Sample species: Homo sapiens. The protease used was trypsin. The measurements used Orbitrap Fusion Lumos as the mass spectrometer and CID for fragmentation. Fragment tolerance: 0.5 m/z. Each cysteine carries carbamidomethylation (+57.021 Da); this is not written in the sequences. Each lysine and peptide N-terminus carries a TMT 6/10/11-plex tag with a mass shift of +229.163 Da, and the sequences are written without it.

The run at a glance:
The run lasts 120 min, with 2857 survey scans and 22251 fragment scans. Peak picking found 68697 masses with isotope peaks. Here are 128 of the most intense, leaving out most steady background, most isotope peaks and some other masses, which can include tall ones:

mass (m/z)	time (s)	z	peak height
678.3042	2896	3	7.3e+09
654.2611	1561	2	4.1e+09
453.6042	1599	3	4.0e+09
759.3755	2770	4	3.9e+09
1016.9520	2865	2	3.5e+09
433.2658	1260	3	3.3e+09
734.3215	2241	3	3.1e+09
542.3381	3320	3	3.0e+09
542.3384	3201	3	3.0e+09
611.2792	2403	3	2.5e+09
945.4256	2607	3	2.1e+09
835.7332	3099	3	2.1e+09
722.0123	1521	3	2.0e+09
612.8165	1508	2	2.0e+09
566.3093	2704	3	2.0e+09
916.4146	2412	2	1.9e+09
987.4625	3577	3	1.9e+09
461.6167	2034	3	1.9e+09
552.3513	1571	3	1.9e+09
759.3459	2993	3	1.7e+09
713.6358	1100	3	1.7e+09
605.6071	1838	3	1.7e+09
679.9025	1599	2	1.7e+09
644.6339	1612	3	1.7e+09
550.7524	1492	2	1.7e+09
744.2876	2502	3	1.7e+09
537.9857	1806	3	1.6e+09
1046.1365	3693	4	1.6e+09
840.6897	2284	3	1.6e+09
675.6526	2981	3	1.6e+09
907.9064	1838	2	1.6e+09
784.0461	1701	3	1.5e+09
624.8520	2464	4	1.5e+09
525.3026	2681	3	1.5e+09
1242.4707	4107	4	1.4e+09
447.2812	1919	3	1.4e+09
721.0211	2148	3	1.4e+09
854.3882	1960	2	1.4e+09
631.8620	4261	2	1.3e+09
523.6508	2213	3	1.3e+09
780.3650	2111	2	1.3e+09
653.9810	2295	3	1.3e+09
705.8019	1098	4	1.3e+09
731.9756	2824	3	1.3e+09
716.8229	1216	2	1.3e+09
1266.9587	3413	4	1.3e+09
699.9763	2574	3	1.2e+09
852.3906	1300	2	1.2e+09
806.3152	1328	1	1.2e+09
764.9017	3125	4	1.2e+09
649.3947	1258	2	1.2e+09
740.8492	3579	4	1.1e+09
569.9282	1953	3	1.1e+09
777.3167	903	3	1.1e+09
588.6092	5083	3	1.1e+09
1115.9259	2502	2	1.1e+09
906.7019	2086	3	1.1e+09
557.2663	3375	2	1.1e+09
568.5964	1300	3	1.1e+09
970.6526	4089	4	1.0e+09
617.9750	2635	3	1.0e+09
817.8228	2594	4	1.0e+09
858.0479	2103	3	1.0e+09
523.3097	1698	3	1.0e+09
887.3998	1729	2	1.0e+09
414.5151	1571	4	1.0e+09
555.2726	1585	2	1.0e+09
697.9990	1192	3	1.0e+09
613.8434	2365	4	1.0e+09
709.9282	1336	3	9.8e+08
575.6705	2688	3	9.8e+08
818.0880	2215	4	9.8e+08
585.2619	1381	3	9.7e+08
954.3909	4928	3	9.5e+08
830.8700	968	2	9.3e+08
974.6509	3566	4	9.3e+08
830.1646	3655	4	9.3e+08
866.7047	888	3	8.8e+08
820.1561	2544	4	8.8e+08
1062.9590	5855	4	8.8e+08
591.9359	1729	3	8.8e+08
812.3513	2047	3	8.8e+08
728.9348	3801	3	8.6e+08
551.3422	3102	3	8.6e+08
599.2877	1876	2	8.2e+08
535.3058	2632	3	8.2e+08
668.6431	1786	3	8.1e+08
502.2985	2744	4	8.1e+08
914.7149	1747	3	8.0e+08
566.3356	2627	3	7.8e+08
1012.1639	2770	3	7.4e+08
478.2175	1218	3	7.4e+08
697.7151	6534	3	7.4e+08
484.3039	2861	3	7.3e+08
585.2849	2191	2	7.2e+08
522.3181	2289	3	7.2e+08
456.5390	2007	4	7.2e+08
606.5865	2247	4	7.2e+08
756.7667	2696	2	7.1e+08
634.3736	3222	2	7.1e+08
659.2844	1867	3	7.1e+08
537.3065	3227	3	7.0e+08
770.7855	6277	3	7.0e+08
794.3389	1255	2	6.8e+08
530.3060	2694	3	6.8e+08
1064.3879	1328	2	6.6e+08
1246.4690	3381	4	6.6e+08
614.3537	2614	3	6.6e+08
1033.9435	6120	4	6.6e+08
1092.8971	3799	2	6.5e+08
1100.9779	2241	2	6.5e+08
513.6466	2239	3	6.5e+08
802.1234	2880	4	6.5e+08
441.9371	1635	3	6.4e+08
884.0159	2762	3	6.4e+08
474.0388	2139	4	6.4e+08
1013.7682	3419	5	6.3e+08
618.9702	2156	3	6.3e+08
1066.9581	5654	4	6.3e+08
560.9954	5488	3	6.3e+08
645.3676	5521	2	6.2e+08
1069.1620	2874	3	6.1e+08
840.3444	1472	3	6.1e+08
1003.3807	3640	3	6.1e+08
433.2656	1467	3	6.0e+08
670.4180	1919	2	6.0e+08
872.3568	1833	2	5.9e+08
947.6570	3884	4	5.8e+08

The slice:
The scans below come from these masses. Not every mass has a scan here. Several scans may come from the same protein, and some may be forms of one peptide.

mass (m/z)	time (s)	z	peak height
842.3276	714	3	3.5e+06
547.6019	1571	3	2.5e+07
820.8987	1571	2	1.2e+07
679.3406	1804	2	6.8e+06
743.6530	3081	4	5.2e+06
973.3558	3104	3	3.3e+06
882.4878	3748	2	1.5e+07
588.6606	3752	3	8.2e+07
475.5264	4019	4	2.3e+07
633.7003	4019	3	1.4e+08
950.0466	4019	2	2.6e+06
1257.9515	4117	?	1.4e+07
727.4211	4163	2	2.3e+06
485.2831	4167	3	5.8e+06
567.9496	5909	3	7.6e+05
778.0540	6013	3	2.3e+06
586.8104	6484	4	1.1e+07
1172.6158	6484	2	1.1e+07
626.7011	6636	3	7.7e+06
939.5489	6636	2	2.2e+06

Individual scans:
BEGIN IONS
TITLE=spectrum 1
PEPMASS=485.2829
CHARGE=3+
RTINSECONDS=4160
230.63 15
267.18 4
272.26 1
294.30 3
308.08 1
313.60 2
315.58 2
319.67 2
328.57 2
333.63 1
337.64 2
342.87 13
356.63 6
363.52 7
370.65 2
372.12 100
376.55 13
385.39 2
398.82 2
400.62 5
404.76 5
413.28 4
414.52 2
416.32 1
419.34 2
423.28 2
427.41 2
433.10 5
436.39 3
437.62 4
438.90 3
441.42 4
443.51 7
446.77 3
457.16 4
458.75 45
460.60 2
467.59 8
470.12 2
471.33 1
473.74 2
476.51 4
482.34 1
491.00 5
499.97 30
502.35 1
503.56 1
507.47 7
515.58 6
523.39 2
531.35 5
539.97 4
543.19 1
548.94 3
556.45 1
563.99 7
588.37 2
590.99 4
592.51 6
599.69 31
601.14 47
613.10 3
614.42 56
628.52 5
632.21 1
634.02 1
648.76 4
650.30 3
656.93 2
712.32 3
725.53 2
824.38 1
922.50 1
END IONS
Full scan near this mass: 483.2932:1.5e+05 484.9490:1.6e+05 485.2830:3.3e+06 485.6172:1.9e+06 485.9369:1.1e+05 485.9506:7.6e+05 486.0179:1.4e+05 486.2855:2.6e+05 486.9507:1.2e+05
Fragment ions: y4^2 (372.12); y1 (376.55); b7-H3PO4^2 (491.00); y7-H3PO4^2 (507.47); b7^2 (539.97); b4-H3PO4 (614.42); y3-NH3 (628.52); b4 (712.32)
Candidate: LGMT(ph)PIRK (confidence 0.98)
From: Structural maintenance of chromosomes flexible hinge domain-containing protein 1 (SMCHD1, A6NHR9)

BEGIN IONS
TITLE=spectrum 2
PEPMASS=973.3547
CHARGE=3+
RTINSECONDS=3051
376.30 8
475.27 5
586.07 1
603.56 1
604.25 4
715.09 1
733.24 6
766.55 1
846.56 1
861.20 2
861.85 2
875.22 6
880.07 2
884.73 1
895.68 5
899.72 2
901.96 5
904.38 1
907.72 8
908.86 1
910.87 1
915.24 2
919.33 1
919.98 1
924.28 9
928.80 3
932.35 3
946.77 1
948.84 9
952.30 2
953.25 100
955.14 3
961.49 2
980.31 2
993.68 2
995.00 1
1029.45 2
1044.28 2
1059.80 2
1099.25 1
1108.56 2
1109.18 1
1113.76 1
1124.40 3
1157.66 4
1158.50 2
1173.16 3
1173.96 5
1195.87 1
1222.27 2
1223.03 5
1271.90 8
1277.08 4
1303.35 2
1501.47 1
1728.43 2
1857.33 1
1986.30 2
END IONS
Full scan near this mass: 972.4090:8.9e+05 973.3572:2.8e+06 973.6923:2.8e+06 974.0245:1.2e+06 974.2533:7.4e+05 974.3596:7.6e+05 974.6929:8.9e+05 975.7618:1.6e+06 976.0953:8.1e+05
Fragment ions: y1 (376.30); y2 (475.27); y3 (604.25); y4 (733.24); b13-H3PO4^2 (880.07); y6 (932.35); b14^2 (993.68); b17^2 (1157.66); b18-H3PO4^2 (1173.16); b18^2 (1222.27); b19-H3PO4^2 (1223.03); b19^2 (1271.90); b12 (1728.43); b13 (1857.33)
Candidate: AES(ph)S(ph)DS(ph)GAES(ph)EEEEAQEEVK (confidence 0.85)
From: Acyl-CoA-binding domain-containing protein 5 (ACBD5, Q5T8D3)

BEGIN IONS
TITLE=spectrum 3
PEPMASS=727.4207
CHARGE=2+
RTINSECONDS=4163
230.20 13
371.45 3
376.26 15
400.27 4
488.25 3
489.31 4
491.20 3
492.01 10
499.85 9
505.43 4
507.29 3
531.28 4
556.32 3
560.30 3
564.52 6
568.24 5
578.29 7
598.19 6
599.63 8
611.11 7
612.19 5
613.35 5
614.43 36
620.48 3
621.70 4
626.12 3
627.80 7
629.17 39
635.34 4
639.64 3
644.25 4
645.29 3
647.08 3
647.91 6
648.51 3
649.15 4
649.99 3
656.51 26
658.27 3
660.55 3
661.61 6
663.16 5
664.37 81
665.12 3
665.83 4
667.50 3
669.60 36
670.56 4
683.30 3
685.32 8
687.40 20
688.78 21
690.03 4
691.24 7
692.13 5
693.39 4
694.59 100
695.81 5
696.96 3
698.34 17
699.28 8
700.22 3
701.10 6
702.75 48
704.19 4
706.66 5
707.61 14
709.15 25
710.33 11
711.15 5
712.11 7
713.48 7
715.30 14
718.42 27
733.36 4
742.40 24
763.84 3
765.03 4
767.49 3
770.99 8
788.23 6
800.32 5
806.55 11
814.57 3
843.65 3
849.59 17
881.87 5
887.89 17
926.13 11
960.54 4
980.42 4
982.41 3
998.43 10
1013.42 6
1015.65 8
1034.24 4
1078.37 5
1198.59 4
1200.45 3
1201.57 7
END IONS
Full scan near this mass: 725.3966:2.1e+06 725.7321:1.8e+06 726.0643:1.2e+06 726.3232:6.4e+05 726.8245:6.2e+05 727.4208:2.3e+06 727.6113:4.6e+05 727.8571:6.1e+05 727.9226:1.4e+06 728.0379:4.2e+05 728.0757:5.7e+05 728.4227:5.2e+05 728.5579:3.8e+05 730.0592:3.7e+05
Fragment ions: y1 (376.26); b2 (400.27); b3 (531.28); b4-H3PO4 (614.43); prec-H2O^2 (718.42); y4 (742.40)
Candidate: LGMT(ph)PIRK (confidence 0.98)
From: Structural maintenance of chromosomes flexible hinge domain-containing protein 1 (SMCHD1, A6NHR9)

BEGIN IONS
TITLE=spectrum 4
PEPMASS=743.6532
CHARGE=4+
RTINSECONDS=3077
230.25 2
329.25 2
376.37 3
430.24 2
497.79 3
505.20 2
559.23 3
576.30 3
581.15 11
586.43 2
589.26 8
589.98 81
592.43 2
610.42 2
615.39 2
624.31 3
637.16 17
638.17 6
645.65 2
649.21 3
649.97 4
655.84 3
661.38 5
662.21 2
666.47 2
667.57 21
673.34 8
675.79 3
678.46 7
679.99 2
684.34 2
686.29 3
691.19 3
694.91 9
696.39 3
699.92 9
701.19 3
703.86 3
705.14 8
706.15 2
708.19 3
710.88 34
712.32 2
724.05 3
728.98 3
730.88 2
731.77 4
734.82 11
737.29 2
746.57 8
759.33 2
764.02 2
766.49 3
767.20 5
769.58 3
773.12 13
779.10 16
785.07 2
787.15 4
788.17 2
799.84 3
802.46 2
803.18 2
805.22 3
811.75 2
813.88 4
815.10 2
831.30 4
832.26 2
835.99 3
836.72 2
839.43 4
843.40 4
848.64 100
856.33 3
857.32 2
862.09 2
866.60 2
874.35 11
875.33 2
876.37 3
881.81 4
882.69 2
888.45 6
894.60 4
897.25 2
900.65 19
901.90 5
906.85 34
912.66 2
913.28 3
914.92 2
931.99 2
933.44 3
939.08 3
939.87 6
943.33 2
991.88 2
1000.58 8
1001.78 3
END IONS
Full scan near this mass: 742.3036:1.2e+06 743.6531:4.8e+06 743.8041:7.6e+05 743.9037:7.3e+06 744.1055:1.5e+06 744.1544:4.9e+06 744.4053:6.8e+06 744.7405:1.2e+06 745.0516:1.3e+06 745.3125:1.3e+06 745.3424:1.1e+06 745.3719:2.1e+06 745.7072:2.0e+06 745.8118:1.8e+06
Fragment ions: b3 (559.23); y9^2 (589.98); y6 (637.16); y6 isotope (638.17); y15-H3PO4^3 or y14^3 (667.57); b16^3 or b17-H3PO4^3 (779.10); b13-H3PO4^2 (848.64); b7 (874.35); b7 isotope (875.33); b21-H3PO4^3 (900.65)
Candidate: VTENGGSPQGIKS(ph)PSKPPGPNR (confidence 0.95)
From: Ras-responsive element-binding protein 1 (RREB1, Q92766)

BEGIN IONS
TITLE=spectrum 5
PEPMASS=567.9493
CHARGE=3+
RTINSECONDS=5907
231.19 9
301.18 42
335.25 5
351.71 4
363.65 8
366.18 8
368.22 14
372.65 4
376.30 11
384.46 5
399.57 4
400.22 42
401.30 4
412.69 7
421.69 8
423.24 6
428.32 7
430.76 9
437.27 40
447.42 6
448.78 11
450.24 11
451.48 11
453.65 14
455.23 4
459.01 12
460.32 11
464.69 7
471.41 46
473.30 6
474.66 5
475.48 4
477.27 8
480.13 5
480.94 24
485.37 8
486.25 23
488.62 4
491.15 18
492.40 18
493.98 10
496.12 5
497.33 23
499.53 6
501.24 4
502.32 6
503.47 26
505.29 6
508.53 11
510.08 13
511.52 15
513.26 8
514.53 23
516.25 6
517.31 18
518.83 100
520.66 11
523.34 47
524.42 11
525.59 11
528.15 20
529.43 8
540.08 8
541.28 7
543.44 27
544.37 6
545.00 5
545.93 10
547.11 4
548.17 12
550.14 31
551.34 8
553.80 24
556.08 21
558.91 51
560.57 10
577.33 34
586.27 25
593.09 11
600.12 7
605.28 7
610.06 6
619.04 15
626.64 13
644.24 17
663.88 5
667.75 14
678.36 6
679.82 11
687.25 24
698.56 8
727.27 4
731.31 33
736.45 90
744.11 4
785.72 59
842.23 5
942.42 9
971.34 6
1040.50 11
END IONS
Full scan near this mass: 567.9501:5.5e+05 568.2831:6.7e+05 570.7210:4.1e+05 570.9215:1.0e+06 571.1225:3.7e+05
Fragment ions: y2 (231.19); y6^2 (366.18); y3 (368.22); b6^2 or y7-H2O^2 (421.69); y7^2 (430.76); b7-H3PO4^2 (437.27); b8-H3PO4^2 (480.94); b7^2 (486.25); y4-H2O (513.26); b3 (517.31); b9-H2O^2 (577.33); b9^2 (586.27); b10-H3PO4^2 (619.04); y5 (644.24); b10^2 (667.75); b11-H3PO4^2 or b5-H3PO4 (687.25); y6 (731.31); b11^2 (736.45); b12^2 (785.72); b7 (971.34)
Candidate: SLST(ph)SGESLYHVL (confidence 0.50); else SLSTS(ph)GESLYHVL (confidence 0.30); else SLS(ph)TSGESLYHVL (confidence 0.10); else S(ph)LSTSGESLYHVL (confidence 0.10)
Positional isomers that this scan does not fully resolve.
From: DnaJ homolog subfamily C member 5 (DNAJC5, Q9H3Z4)

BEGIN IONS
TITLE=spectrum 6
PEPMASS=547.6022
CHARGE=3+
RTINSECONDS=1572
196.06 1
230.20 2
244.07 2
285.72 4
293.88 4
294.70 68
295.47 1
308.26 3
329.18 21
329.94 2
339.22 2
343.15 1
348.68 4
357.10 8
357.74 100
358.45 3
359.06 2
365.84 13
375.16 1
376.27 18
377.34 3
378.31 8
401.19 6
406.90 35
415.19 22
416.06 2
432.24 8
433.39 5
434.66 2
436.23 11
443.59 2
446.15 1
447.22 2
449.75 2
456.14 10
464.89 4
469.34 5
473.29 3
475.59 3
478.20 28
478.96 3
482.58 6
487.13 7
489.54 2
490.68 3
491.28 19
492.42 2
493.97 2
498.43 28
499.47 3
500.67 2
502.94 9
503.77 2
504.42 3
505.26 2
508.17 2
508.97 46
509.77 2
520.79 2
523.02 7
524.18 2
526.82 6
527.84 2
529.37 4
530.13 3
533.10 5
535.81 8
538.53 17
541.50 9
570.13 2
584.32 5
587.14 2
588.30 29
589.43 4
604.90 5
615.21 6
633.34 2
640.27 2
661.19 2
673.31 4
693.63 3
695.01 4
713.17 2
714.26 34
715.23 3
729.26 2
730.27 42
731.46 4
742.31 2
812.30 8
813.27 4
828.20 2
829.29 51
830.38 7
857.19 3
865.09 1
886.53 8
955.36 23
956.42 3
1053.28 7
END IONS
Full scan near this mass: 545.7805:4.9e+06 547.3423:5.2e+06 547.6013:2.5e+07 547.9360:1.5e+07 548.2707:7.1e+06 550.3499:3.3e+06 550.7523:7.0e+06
Fragment ions: y3^2 (294.70); y4-H3PO4^2 (329.18); y5-H3PO4^2 (357.74); b4^2 (365.84); y1 (376.27); y1 isotope (377.34); y5^2 (406.90); b5^2 (415.19); y6^2 (456.14); y2-H2O (473.29); b7-H3PO4^2 (478.20); b2 (487.13); y2 (491.28); y2 isotope (492.42); b8-H3PO4^2 (526.82); prec-H2O^3 (541.50); b9-H3PO4^2 (584.32); y3 (588.30); y3 isotope (589.43); b3 (615.21); b4 (730.27); b4 isotope (731.46); y5 (812.30); y5 isotope (813.27); b5 (829.29); b5 isotope (830.38); b6 (886.53); b7-H3PO4 (955.36); b7-H3PO4 isotope (956.42)
Candidate: EQQDVGS(ph)PDK (confidence 0.99)
From: Serine/threonine-protein kinase WNK2 (WNK2, Q9Y3S1)

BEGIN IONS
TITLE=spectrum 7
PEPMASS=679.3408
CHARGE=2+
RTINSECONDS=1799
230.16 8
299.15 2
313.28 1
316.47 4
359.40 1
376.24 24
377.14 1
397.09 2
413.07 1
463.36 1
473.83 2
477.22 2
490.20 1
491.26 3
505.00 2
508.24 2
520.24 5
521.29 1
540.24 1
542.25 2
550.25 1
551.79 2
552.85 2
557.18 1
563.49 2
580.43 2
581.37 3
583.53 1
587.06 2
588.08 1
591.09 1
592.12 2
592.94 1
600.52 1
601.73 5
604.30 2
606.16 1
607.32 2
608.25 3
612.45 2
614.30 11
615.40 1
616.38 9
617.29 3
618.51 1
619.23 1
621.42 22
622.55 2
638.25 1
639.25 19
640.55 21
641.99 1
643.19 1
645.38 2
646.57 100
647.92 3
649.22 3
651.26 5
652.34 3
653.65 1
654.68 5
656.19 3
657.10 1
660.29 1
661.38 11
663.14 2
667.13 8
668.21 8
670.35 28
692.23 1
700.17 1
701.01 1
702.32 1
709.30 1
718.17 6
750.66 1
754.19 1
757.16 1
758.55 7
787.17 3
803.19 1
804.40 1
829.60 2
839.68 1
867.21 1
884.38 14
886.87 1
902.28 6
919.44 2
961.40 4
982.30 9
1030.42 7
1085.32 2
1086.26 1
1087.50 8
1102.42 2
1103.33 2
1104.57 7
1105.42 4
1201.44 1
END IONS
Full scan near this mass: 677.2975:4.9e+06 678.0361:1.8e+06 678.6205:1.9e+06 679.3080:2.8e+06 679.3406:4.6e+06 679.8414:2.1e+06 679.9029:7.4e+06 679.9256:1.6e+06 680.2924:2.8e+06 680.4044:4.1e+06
Fragment ions: y1 (376.24); y1 isotope (377.14); y2 (491.26); b3-H3PO4 (542.25); y3 (604.30); b4-H3PO4 (656.19); b4-H3PO4 isotope (657.10); prec-H2O^2 (670.35); b6-H3PO4 (884.38); y6 (961.40); b6 (982.30)
Candidate: S(ph)NENLDK (confidence 0.98)
From: UAP56-interacting factor (FYTTD1, Q96QD9)

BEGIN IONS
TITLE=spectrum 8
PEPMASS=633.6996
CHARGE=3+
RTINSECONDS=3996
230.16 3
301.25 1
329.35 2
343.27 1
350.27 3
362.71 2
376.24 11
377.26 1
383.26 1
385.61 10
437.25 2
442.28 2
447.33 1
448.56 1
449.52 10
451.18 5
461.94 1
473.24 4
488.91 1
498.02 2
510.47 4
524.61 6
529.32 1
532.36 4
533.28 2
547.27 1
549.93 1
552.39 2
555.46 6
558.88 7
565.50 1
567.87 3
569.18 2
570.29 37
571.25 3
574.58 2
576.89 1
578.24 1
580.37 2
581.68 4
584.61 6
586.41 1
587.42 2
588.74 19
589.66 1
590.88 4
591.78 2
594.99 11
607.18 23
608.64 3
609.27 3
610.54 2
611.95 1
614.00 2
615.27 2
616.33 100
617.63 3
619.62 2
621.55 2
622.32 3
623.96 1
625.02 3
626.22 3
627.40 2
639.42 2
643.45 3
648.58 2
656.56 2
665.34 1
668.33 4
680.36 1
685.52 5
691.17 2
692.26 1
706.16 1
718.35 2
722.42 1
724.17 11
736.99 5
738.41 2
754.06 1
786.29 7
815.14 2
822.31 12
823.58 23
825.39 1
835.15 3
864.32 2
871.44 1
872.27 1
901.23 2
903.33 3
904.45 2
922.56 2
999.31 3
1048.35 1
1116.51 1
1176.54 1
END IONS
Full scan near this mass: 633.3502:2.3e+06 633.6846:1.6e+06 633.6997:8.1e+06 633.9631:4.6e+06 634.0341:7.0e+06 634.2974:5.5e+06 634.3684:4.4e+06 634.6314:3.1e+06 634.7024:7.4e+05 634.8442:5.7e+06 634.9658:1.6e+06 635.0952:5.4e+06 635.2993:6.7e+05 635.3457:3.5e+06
Fragment ions: y1 (376.24); y1 isotope (377.26); b2 (442.28); y2 (473.24); b8^2 (532.36); y9-H3PO4^2 (558.88); y3 (570.29); y3 isotope (571.25); b10-H3PO4^2 (616.33); b4-NH3 (668.33); b4 (685.52); y12-H3PO4^2 (736.99)
Candidate: VISRPPPSVS(ph)PPK (confidence 0.99)
From: Lysine-specific demethylase 2B (KDM2B, Q8NHM5)

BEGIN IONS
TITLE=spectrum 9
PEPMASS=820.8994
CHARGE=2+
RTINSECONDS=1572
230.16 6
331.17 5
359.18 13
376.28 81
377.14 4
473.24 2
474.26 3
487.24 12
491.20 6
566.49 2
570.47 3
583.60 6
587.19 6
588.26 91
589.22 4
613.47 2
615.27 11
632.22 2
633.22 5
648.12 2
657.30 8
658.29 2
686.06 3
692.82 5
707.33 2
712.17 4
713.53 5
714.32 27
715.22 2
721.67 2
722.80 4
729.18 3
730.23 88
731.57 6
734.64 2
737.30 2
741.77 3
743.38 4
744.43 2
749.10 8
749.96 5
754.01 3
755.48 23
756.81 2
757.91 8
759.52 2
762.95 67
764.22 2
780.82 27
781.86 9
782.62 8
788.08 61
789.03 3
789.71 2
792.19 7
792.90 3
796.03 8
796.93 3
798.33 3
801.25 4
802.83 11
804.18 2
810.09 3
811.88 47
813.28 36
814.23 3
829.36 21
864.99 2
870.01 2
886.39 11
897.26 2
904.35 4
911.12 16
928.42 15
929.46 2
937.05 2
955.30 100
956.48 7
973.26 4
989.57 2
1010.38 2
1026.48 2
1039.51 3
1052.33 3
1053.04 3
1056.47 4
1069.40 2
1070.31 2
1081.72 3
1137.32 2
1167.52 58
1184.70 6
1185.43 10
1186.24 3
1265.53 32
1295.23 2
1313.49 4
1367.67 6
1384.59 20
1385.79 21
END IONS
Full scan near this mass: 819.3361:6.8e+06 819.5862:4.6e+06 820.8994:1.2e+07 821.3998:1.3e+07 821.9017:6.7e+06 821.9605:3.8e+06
Same neutral mass as scan 6, in a different charge state and at about the same time. The peaks in common include scan 6's b2, b3, b4, b5, b6, y1, y2 and y3.
Fragment ions: a1 (331.17); b1 (359.18); y1 (376.28); y1 isotope (377.14); y2-NH3 (474.26); b2 (487.24); y2 (491.20); a3 (587.19); y3 (588.26); y3 isotope (589.22); b3 (615.27); y4-H3PO4 (657.30); y4-H3PO4 isotope (658.29); b4-H2O (712.17); y5-H3PO4 (714.32); y5-H3PO4 isotope (715.22); b4 (730.23); y4 (755.48); prec-H2O^2 (811.88); y6-H3PO4 (813.28); y6-H3PO4 isotope (814.23); b5 (829.36); b6 (886.39); y6 (911.12); y7-H3PO4 (928.42); y7-H3PO4 isotope (929.46); b7-H3PO4 (955.30); b7-H3PO4 isotope (956.48); b8-H3PO4 (1052.33); y8-H3PO4 (1056.47); b9-H3PO4 (1167.52); y9-H3PO4 (1184.70); b9 (1265.53)
Candidate: EQQDVGS(ph)PDK (confidence 0.99)
From: Serine/threonine-protein kinase WNK2 (WNK2, Q9Y3S1)

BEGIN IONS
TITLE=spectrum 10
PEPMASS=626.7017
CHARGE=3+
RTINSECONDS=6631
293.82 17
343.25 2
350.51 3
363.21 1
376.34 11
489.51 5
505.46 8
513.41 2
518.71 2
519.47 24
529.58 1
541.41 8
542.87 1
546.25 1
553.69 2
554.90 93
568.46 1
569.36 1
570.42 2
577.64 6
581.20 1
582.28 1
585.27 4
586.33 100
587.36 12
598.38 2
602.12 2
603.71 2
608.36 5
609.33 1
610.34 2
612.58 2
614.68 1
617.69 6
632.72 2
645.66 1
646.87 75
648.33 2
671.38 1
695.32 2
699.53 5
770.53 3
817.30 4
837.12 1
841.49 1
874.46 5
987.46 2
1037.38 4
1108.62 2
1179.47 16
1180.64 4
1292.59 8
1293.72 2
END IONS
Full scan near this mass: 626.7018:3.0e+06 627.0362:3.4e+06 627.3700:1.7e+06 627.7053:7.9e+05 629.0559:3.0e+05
Fragment ions: y3^2 (293.82); b1 (343.25); y4^2 (350.51); y1 (376.34); y2 (489.51); b7^2 (519.47); b9-H3PO4^2 (541.41); b8^2 (554.90); y3 (586.33); y3 isotope (587.36); b10^2 (646.87); y4 (699.53); y5 (770.53); b5 (817.30); b6 (874.46); b7 (1037.38); b8 (1108.62); b9 (1179.47); b9 isotope (1180.64); b10 (1292.59); b10 isotope (1293.72)
Candidate: IPS(ph)PLGYAAIPIK (confidence 0.99)
From: Ribosomal RNA-processing protein 7 homolog A (RRP7A, Q9Y3A4)

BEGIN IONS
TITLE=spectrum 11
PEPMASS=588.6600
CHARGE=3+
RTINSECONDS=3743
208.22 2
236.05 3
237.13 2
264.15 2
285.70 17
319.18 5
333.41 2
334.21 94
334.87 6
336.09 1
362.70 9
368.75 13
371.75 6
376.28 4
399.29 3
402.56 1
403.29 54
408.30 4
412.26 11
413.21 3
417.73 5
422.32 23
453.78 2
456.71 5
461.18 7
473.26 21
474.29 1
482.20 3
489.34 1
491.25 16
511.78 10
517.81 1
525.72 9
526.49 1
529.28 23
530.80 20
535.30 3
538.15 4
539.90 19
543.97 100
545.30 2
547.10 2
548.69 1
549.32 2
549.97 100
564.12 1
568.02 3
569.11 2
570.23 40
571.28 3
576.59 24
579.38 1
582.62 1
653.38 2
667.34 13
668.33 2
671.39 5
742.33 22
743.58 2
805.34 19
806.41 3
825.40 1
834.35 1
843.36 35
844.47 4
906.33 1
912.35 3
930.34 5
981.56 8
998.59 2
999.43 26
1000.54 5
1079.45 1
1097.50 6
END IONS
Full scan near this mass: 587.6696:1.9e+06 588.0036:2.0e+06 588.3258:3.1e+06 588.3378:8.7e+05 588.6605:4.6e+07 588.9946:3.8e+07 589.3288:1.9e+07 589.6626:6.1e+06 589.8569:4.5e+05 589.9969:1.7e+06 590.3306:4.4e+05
Fragment ions: y3^2 or b4^2 (285.70); y4^2 (334.21); b6-H2O^2 (362.70); y5-H3PO4^2 (368.75); b6^2 (371.75); y1 (376.28); y6-H3PO4^2 (412.26); y5^2 (417.73); b7^2 (422.32); b8-H2O^2 (456.71); y6^2 (461.18); y2 (473.26); y2 isotope (474.29); y7^2 (511.78); y8-H2O^2 (538.15); y8^2 (547.10); y3 or b4 (570.23); y4 (667.34); y4 isotope (668.33); b5 (671.39); b6 (742.33); b7 (843.36); b7 isotope (844.47); b8 (930.34); b9-H3PO4 (999.43); b9-H3PO4 isotope (1000.54); b9 (1097.50)
Candidate: LVGATATSS(ph)PPPK (confidence 0.99)
From: UAP56-interacting factor (FYTTD1, Q96QD9)

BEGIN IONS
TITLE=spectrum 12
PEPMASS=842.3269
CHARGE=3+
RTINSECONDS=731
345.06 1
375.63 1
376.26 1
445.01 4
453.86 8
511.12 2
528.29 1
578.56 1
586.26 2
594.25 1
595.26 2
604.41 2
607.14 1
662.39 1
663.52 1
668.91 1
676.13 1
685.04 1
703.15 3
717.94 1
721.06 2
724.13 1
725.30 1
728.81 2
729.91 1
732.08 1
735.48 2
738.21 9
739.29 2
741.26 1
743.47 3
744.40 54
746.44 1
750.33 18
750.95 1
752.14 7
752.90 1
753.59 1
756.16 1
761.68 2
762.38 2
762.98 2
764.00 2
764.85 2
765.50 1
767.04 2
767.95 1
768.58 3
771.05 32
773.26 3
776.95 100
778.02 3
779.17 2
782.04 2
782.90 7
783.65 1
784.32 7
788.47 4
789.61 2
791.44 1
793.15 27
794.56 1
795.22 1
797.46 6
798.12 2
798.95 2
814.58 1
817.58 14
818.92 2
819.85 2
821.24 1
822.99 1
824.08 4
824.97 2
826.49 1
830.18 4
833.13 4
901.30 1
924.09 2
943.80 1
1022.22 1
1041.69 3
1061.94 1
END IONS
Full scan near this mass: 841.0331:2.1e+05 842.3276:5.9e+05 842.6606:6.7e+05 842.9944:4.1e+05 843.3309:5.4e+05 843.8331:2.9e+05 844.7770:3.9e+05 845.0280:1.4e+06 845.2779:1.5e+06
Fragment ions: y8^2 (453.86); y11^2 (604.41); y7 (750.33)
Candidate: DNS(ph)NS(ph)DS(ph)EGEDRRPAGPPR (confidence 0.85)
From: NFATC2-interacting protein (NFATC2IP, Q8NCF5)

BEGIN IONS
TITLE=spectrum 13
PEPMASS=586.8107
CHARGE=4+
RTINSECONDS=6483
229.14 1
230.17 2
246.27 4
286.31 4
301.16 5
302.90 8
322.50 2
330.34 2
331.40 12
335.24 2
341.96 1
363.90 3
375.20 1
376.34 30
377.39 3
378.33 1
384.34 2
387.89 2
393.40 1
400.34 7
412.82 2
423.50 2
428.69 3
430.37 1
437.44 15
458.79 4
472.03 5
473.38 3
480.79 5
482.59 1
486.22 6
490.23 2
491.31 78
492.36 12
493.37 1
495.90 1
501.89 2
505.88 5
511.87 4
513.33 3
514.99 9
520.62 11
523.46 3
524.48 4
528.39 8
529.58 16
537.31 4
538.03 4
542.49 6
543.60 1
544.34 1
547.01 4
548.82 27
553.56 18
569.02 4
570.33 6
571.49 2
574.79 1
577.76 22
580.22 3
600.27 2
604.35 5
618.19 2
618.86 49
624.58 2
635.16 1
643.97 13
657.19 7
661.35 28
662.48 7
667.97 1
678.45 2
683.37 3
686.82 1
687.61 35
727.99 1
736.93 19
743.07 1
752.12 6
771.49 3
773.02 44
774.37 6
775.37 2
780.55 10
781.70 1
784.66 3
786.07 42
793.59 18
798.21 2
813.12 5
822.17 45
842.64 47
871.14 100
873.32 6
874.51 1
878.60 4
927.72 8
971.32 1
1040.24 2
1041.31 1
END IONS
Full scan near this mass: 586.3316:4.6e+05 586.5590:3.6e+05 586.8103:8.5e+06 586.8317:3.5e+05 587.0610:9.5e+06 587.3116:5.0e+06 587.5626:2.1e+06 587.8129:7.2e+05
Fragment ions: y3^2 (302.90); y4^2 (331.40); y1 (376.34); y1 isotope (377.39); y6^2 or b7-H3PO4^2 (437.44); y2-H2O (473.38); b8-H3PO4^2 (480.79); y2 (491.31); y2 isotope (492.36); y12-H2O^3 or y12-NH3^3 (514.99); y12^3 or b8-H2O^2 (520.62); b9-H3PO4^2 (537.31); y3 (604.35); b10-H3PO4^2 (618.86); y9^2 (643.97); y4 (661.35); y4 isotope (662.48); y10^2 or b11-H3PO4^2 (687.61); y11^2 (752.12); y12^2 (780.55); b12^2 (786.07); b13-H3PO4^2 (793.59); b14-H3PO4^2 (822.17); b13^2 (842.64); b14^2 (871.14); b15-H3PO4^2 (878.60); b15^2 (927.72)
Candidate: SLS(ph)TSGESLYHVLGLDK (confidence 0.35); else SLSTS(ph)GESLYHVLGLDK (confidence 0.30); else SLSTSGES(ph)LYHVLGLDK (confidence 0.20); else SLST(ph)SGESLYHVLGLDK (confidence 0.05)
Positional isomers that this scan does not fully resolve.
From: DnaJ homolog subfamily C member 5 (DNAJC5, Q9H3Z4)

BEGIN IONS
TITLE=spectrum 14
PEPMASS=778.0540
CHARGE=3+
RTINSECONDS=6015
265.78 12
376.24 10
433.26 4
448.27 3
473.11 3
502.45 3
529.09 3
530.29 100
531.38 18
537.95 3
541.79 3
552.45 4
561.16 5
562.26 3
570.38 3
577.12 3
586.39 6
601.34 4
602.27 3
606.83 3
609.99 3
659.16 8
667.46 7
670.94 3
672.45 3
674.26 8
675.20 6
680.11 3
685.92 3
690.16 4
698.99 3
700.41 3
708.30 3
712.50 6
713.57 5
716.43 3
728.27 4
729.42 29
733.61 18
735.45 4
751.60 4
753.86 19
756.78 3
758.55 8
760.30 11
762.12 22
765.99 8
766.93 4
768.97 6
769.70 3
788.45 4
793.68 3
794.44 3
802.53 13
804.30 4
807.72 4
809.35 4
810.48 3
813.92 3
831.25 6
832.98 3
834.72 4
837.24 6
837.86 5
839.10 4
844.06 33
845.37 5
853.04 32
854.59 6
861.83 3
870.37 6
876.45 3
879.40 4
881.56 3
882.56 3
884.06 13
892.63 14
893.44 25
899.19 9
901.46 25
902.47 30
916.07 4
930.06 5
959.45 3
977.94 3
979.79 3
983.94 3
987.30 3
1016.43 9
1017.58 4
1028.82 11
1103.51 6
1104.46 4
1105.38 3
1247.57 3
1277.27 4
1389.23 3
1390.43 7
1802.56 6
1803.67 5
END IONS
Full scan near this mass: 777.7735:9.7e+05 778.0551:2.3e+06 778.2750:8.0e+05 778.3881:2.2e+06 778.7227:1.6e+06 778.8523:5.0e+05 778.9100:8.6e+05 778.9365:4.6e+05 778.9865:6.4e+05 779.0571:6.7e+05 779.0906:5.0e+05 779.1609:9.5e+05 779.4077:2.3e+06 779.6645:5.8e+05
Fragment ions: y3^2 (265.78); y1 (376.24); y2 (433.26); b2 (448.27); y3 (530.29); y3 isotope (531.38); b3 (561.16); y12-H3PO4^2 (667.46); b4 (674.26); y12^2 (716.43); y5-H3PO4 (728.27); b13^2 (753.86); y13^2 (765.99); b14-H3PO4^2 (788.45); b5 (802.53); b15-H3PO4^2 (853.04); b15-H2O^2 (892.63); b6 or b16-H3PO4^2 (901.46); y8-H3PO4 (987.30); b7 (1016.43); b7 isotope (1017.58); b8 (1103.51); b8 isotope (1104.46); b10 (1247.57)
Candidate: FALLQVDSGSGSDS(ph)EPGK (confidence 0.45); else FALLQVDSGSGS(ph)DSEPGK (confidence 0.35); else FALLQVDSGS(ph)GSDSEPGK (confidence 0.15)
Positional isomers that this scan does not fully resolve.
From: G kinase-anchoring protein 1 (GKAP1, Q5VSY0)

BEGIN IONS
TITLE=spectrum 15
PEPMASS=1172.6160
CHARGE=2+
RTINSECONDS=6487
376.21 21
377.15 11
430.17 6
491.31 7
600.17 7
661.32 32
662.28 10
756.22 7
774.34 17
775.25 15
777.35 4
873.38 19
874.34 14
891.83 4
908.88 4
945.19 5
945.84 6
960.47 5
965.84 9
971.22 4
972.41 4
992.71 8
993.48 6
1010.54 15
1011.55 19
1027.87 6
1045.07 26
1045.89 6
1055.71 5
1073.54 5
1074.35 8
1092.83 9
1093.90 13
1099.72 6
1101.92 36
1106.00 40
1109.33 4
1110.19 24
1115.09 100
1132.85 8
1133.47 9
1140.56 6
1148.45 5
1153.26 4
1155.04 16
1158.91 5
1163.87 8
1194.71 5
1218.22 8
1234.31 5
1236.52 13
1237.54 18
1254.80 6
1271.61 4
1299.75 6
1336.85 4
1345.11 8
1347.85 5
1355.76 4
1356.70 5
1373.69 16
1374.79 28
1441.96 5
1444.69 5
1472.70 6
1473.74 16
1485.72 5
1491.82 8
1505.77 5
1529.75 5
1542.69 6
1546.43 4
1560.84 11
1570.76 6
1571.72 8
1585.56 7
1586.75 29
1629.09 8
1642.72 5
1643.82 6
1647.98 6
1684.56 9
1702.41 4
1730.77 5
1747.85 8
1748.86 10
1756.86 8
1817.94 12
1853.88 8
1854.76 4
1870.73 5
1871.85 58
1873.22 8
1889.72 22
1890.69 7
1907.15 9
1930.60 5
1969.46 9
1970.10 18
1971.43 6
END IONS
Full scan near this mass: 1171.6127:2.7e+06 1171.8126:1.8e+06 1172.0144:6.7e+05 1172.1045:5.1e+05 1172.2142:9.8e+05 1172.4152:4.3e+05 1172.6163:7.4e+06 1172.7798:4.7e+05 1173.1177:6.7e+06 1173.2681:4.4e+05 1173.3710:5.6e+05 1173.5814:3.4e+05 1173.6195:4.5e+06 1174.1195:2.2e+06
Fragment ions: y1 (376.21); b2 (430.17); y2 (491.31); b4-H3PO4 (600.17); y4 (661.32); y4 isotope (662.28); y5 (774.34); b7-H3PO4 or y6 (873.38); y15-H3PO4^2 (908.88); b8-H3PO4 (960.47); b7 (971.22); y7 (1010.54); b9-H3PO4 (1073.54); b10-H3PO4 (1236.52); y10-H2O (1355.76); y10-NH3 (1356.70); y10 (1373.69); b12-H3PO4 (1472.70); y11-NH3 (1485.72); b12 (1570.76); b14-H3PO4 (1642.72); y14-NH3 (1730.77); y14 (1747.85); b15 (1853.88); b15 isotope (1854.76)
Candidate: SLS(ph)TSGESLYHVLGLDK (confidence 0.65); else SLSTS(ph)GESLYHVLGLDK (confidence 0.10); else S(ph)LSTSGESLYHVLGLDK (confidence 0.05); else SLST(ph)SGESLYHVLGLDK (confidence 0.05)
Positional isomers that this scan does not fully resolve.
From: DnaJ homolog subfamily C member 5 (DNAJC5, Q9H3Z4)

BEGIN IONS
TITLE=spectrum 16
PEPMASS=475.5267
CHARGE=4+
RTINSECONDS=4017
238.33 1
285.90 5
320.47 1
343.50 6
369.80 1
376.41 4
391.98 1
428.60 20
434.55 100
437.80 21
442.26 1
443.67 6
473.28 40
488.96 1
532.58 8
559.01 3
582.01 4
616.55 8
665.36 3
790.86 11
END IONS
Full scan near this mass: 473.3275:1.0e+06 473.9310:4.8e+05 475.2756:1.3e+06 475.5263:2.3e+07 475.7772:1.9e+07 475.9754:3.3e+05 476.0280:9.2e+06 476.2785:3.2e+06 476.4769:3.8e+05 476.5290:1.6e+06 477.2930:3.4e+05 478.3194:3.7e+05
Same neutral mass as scan 8, in a different charge state and at about the same time. The peaks in common include scan 8's b2, b8^2, y1 and y2.
Fragment ions: y3^2 (285.90); b4^2 (343.50); y1 (376.41); b2 (442.26); y2 (473.28); b8^2 (532.58); y9-H3PO4^2 (559.01); b9^2 (582.01); b10-H3PO4^2 (616.55)
Candidate: VISRPPPSVS(ph)PPK (confidence 0.98)
From: Lysine-specific demethylase 2B (KDM2B, Q8NHM5)

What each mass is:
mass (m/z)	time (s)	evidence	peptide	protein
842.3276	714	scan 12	DNS(ph)NS(ph)DS(ph)EGEDRRPAGPPR	NFATC2IP
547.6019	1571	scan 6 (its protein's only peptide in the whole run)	EQQDVGS(ph)PDK	WNK2 (rests on one peptide)
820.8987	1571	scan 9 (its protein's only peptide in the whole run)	EQQDVGS(ph)PDK	WNK2 (rests on one peptide)
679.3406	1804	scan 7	S(ph)NENLDK	FYTTD1
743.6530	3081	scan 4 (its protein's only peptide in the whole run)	VTENGGSPQGIKS(ph)PSKPPGPNR	RREB1 (rests on one peptide)
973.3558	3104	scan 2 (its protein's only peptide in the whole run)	AES(ph)S(ph)DS(ph)GAES(ph)EEEEAQEEVK	ACBD5 (rests on one peptide)
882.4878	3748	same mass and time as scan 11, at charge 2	LVGATATSS(ph)PPPK	FYTTD1
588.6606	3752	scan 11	LVGATATSS(ph)PPPK	FYTTD1
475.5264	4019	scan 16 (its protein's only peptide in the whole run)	VISRPPPSVS(ph)PPK	KDM2B (rests on one peptide)
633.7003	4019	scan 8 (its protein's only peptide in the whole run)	VISRPPPSVS(ph)PPK	KDM2B (rests on one peptide)
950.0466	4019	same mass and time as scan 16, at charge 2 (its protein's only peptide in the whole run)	VISRPPPSVS(ph)PPK	KDM2B (rests on one peptide)
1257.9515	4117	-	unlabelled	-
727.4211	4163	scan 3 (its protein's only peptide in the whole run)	LGMT(ph)PIRK	SMCHD1 (rests on one peptide)
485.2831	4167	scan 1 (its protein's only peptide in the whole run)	LGMT(ph)PIRK	SMCHD1 (rests on one peptide)
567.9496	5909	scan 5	SLST(ph)SGESLYHVL (site uncertain)	DNAJC5
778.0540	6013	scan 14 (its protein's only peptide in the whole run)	FALLQVDSGSGSDS(ph)EPGK (site uncertain)	GKAP1 (rests on one peptide)
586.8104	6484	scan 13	SLS(ph)TSGESLYHVLGLDK (site uncertain)	DNAJC5
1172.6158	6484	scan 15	SLS(ph)TSGESLYHVLGLDK (site uncertain)	DNAJC5
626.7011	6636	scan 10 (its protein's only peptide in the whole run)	IPS(ph)PLGYAAIPIK	RRP7A (rests on one peptide)
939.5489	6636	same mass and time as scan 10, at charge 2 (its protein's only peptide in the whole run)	IPS(ph)PLGYAAIPIK	RRP7A (rests on one peptide)

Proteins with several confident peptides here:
- Scans 5, 13 and 15: 2 peptides of DnaJ homolog subfamily C member 5 (DNAJC5, Q9H3Z4). These scans cover residues 8-24 of its 198 residues.
- Scans 7 and 11: 2 peptides of UAP56-interacting factor (FYTTD1, Q96QD9). These scans cover residues 8-20 and 23-29 of its 318 residues.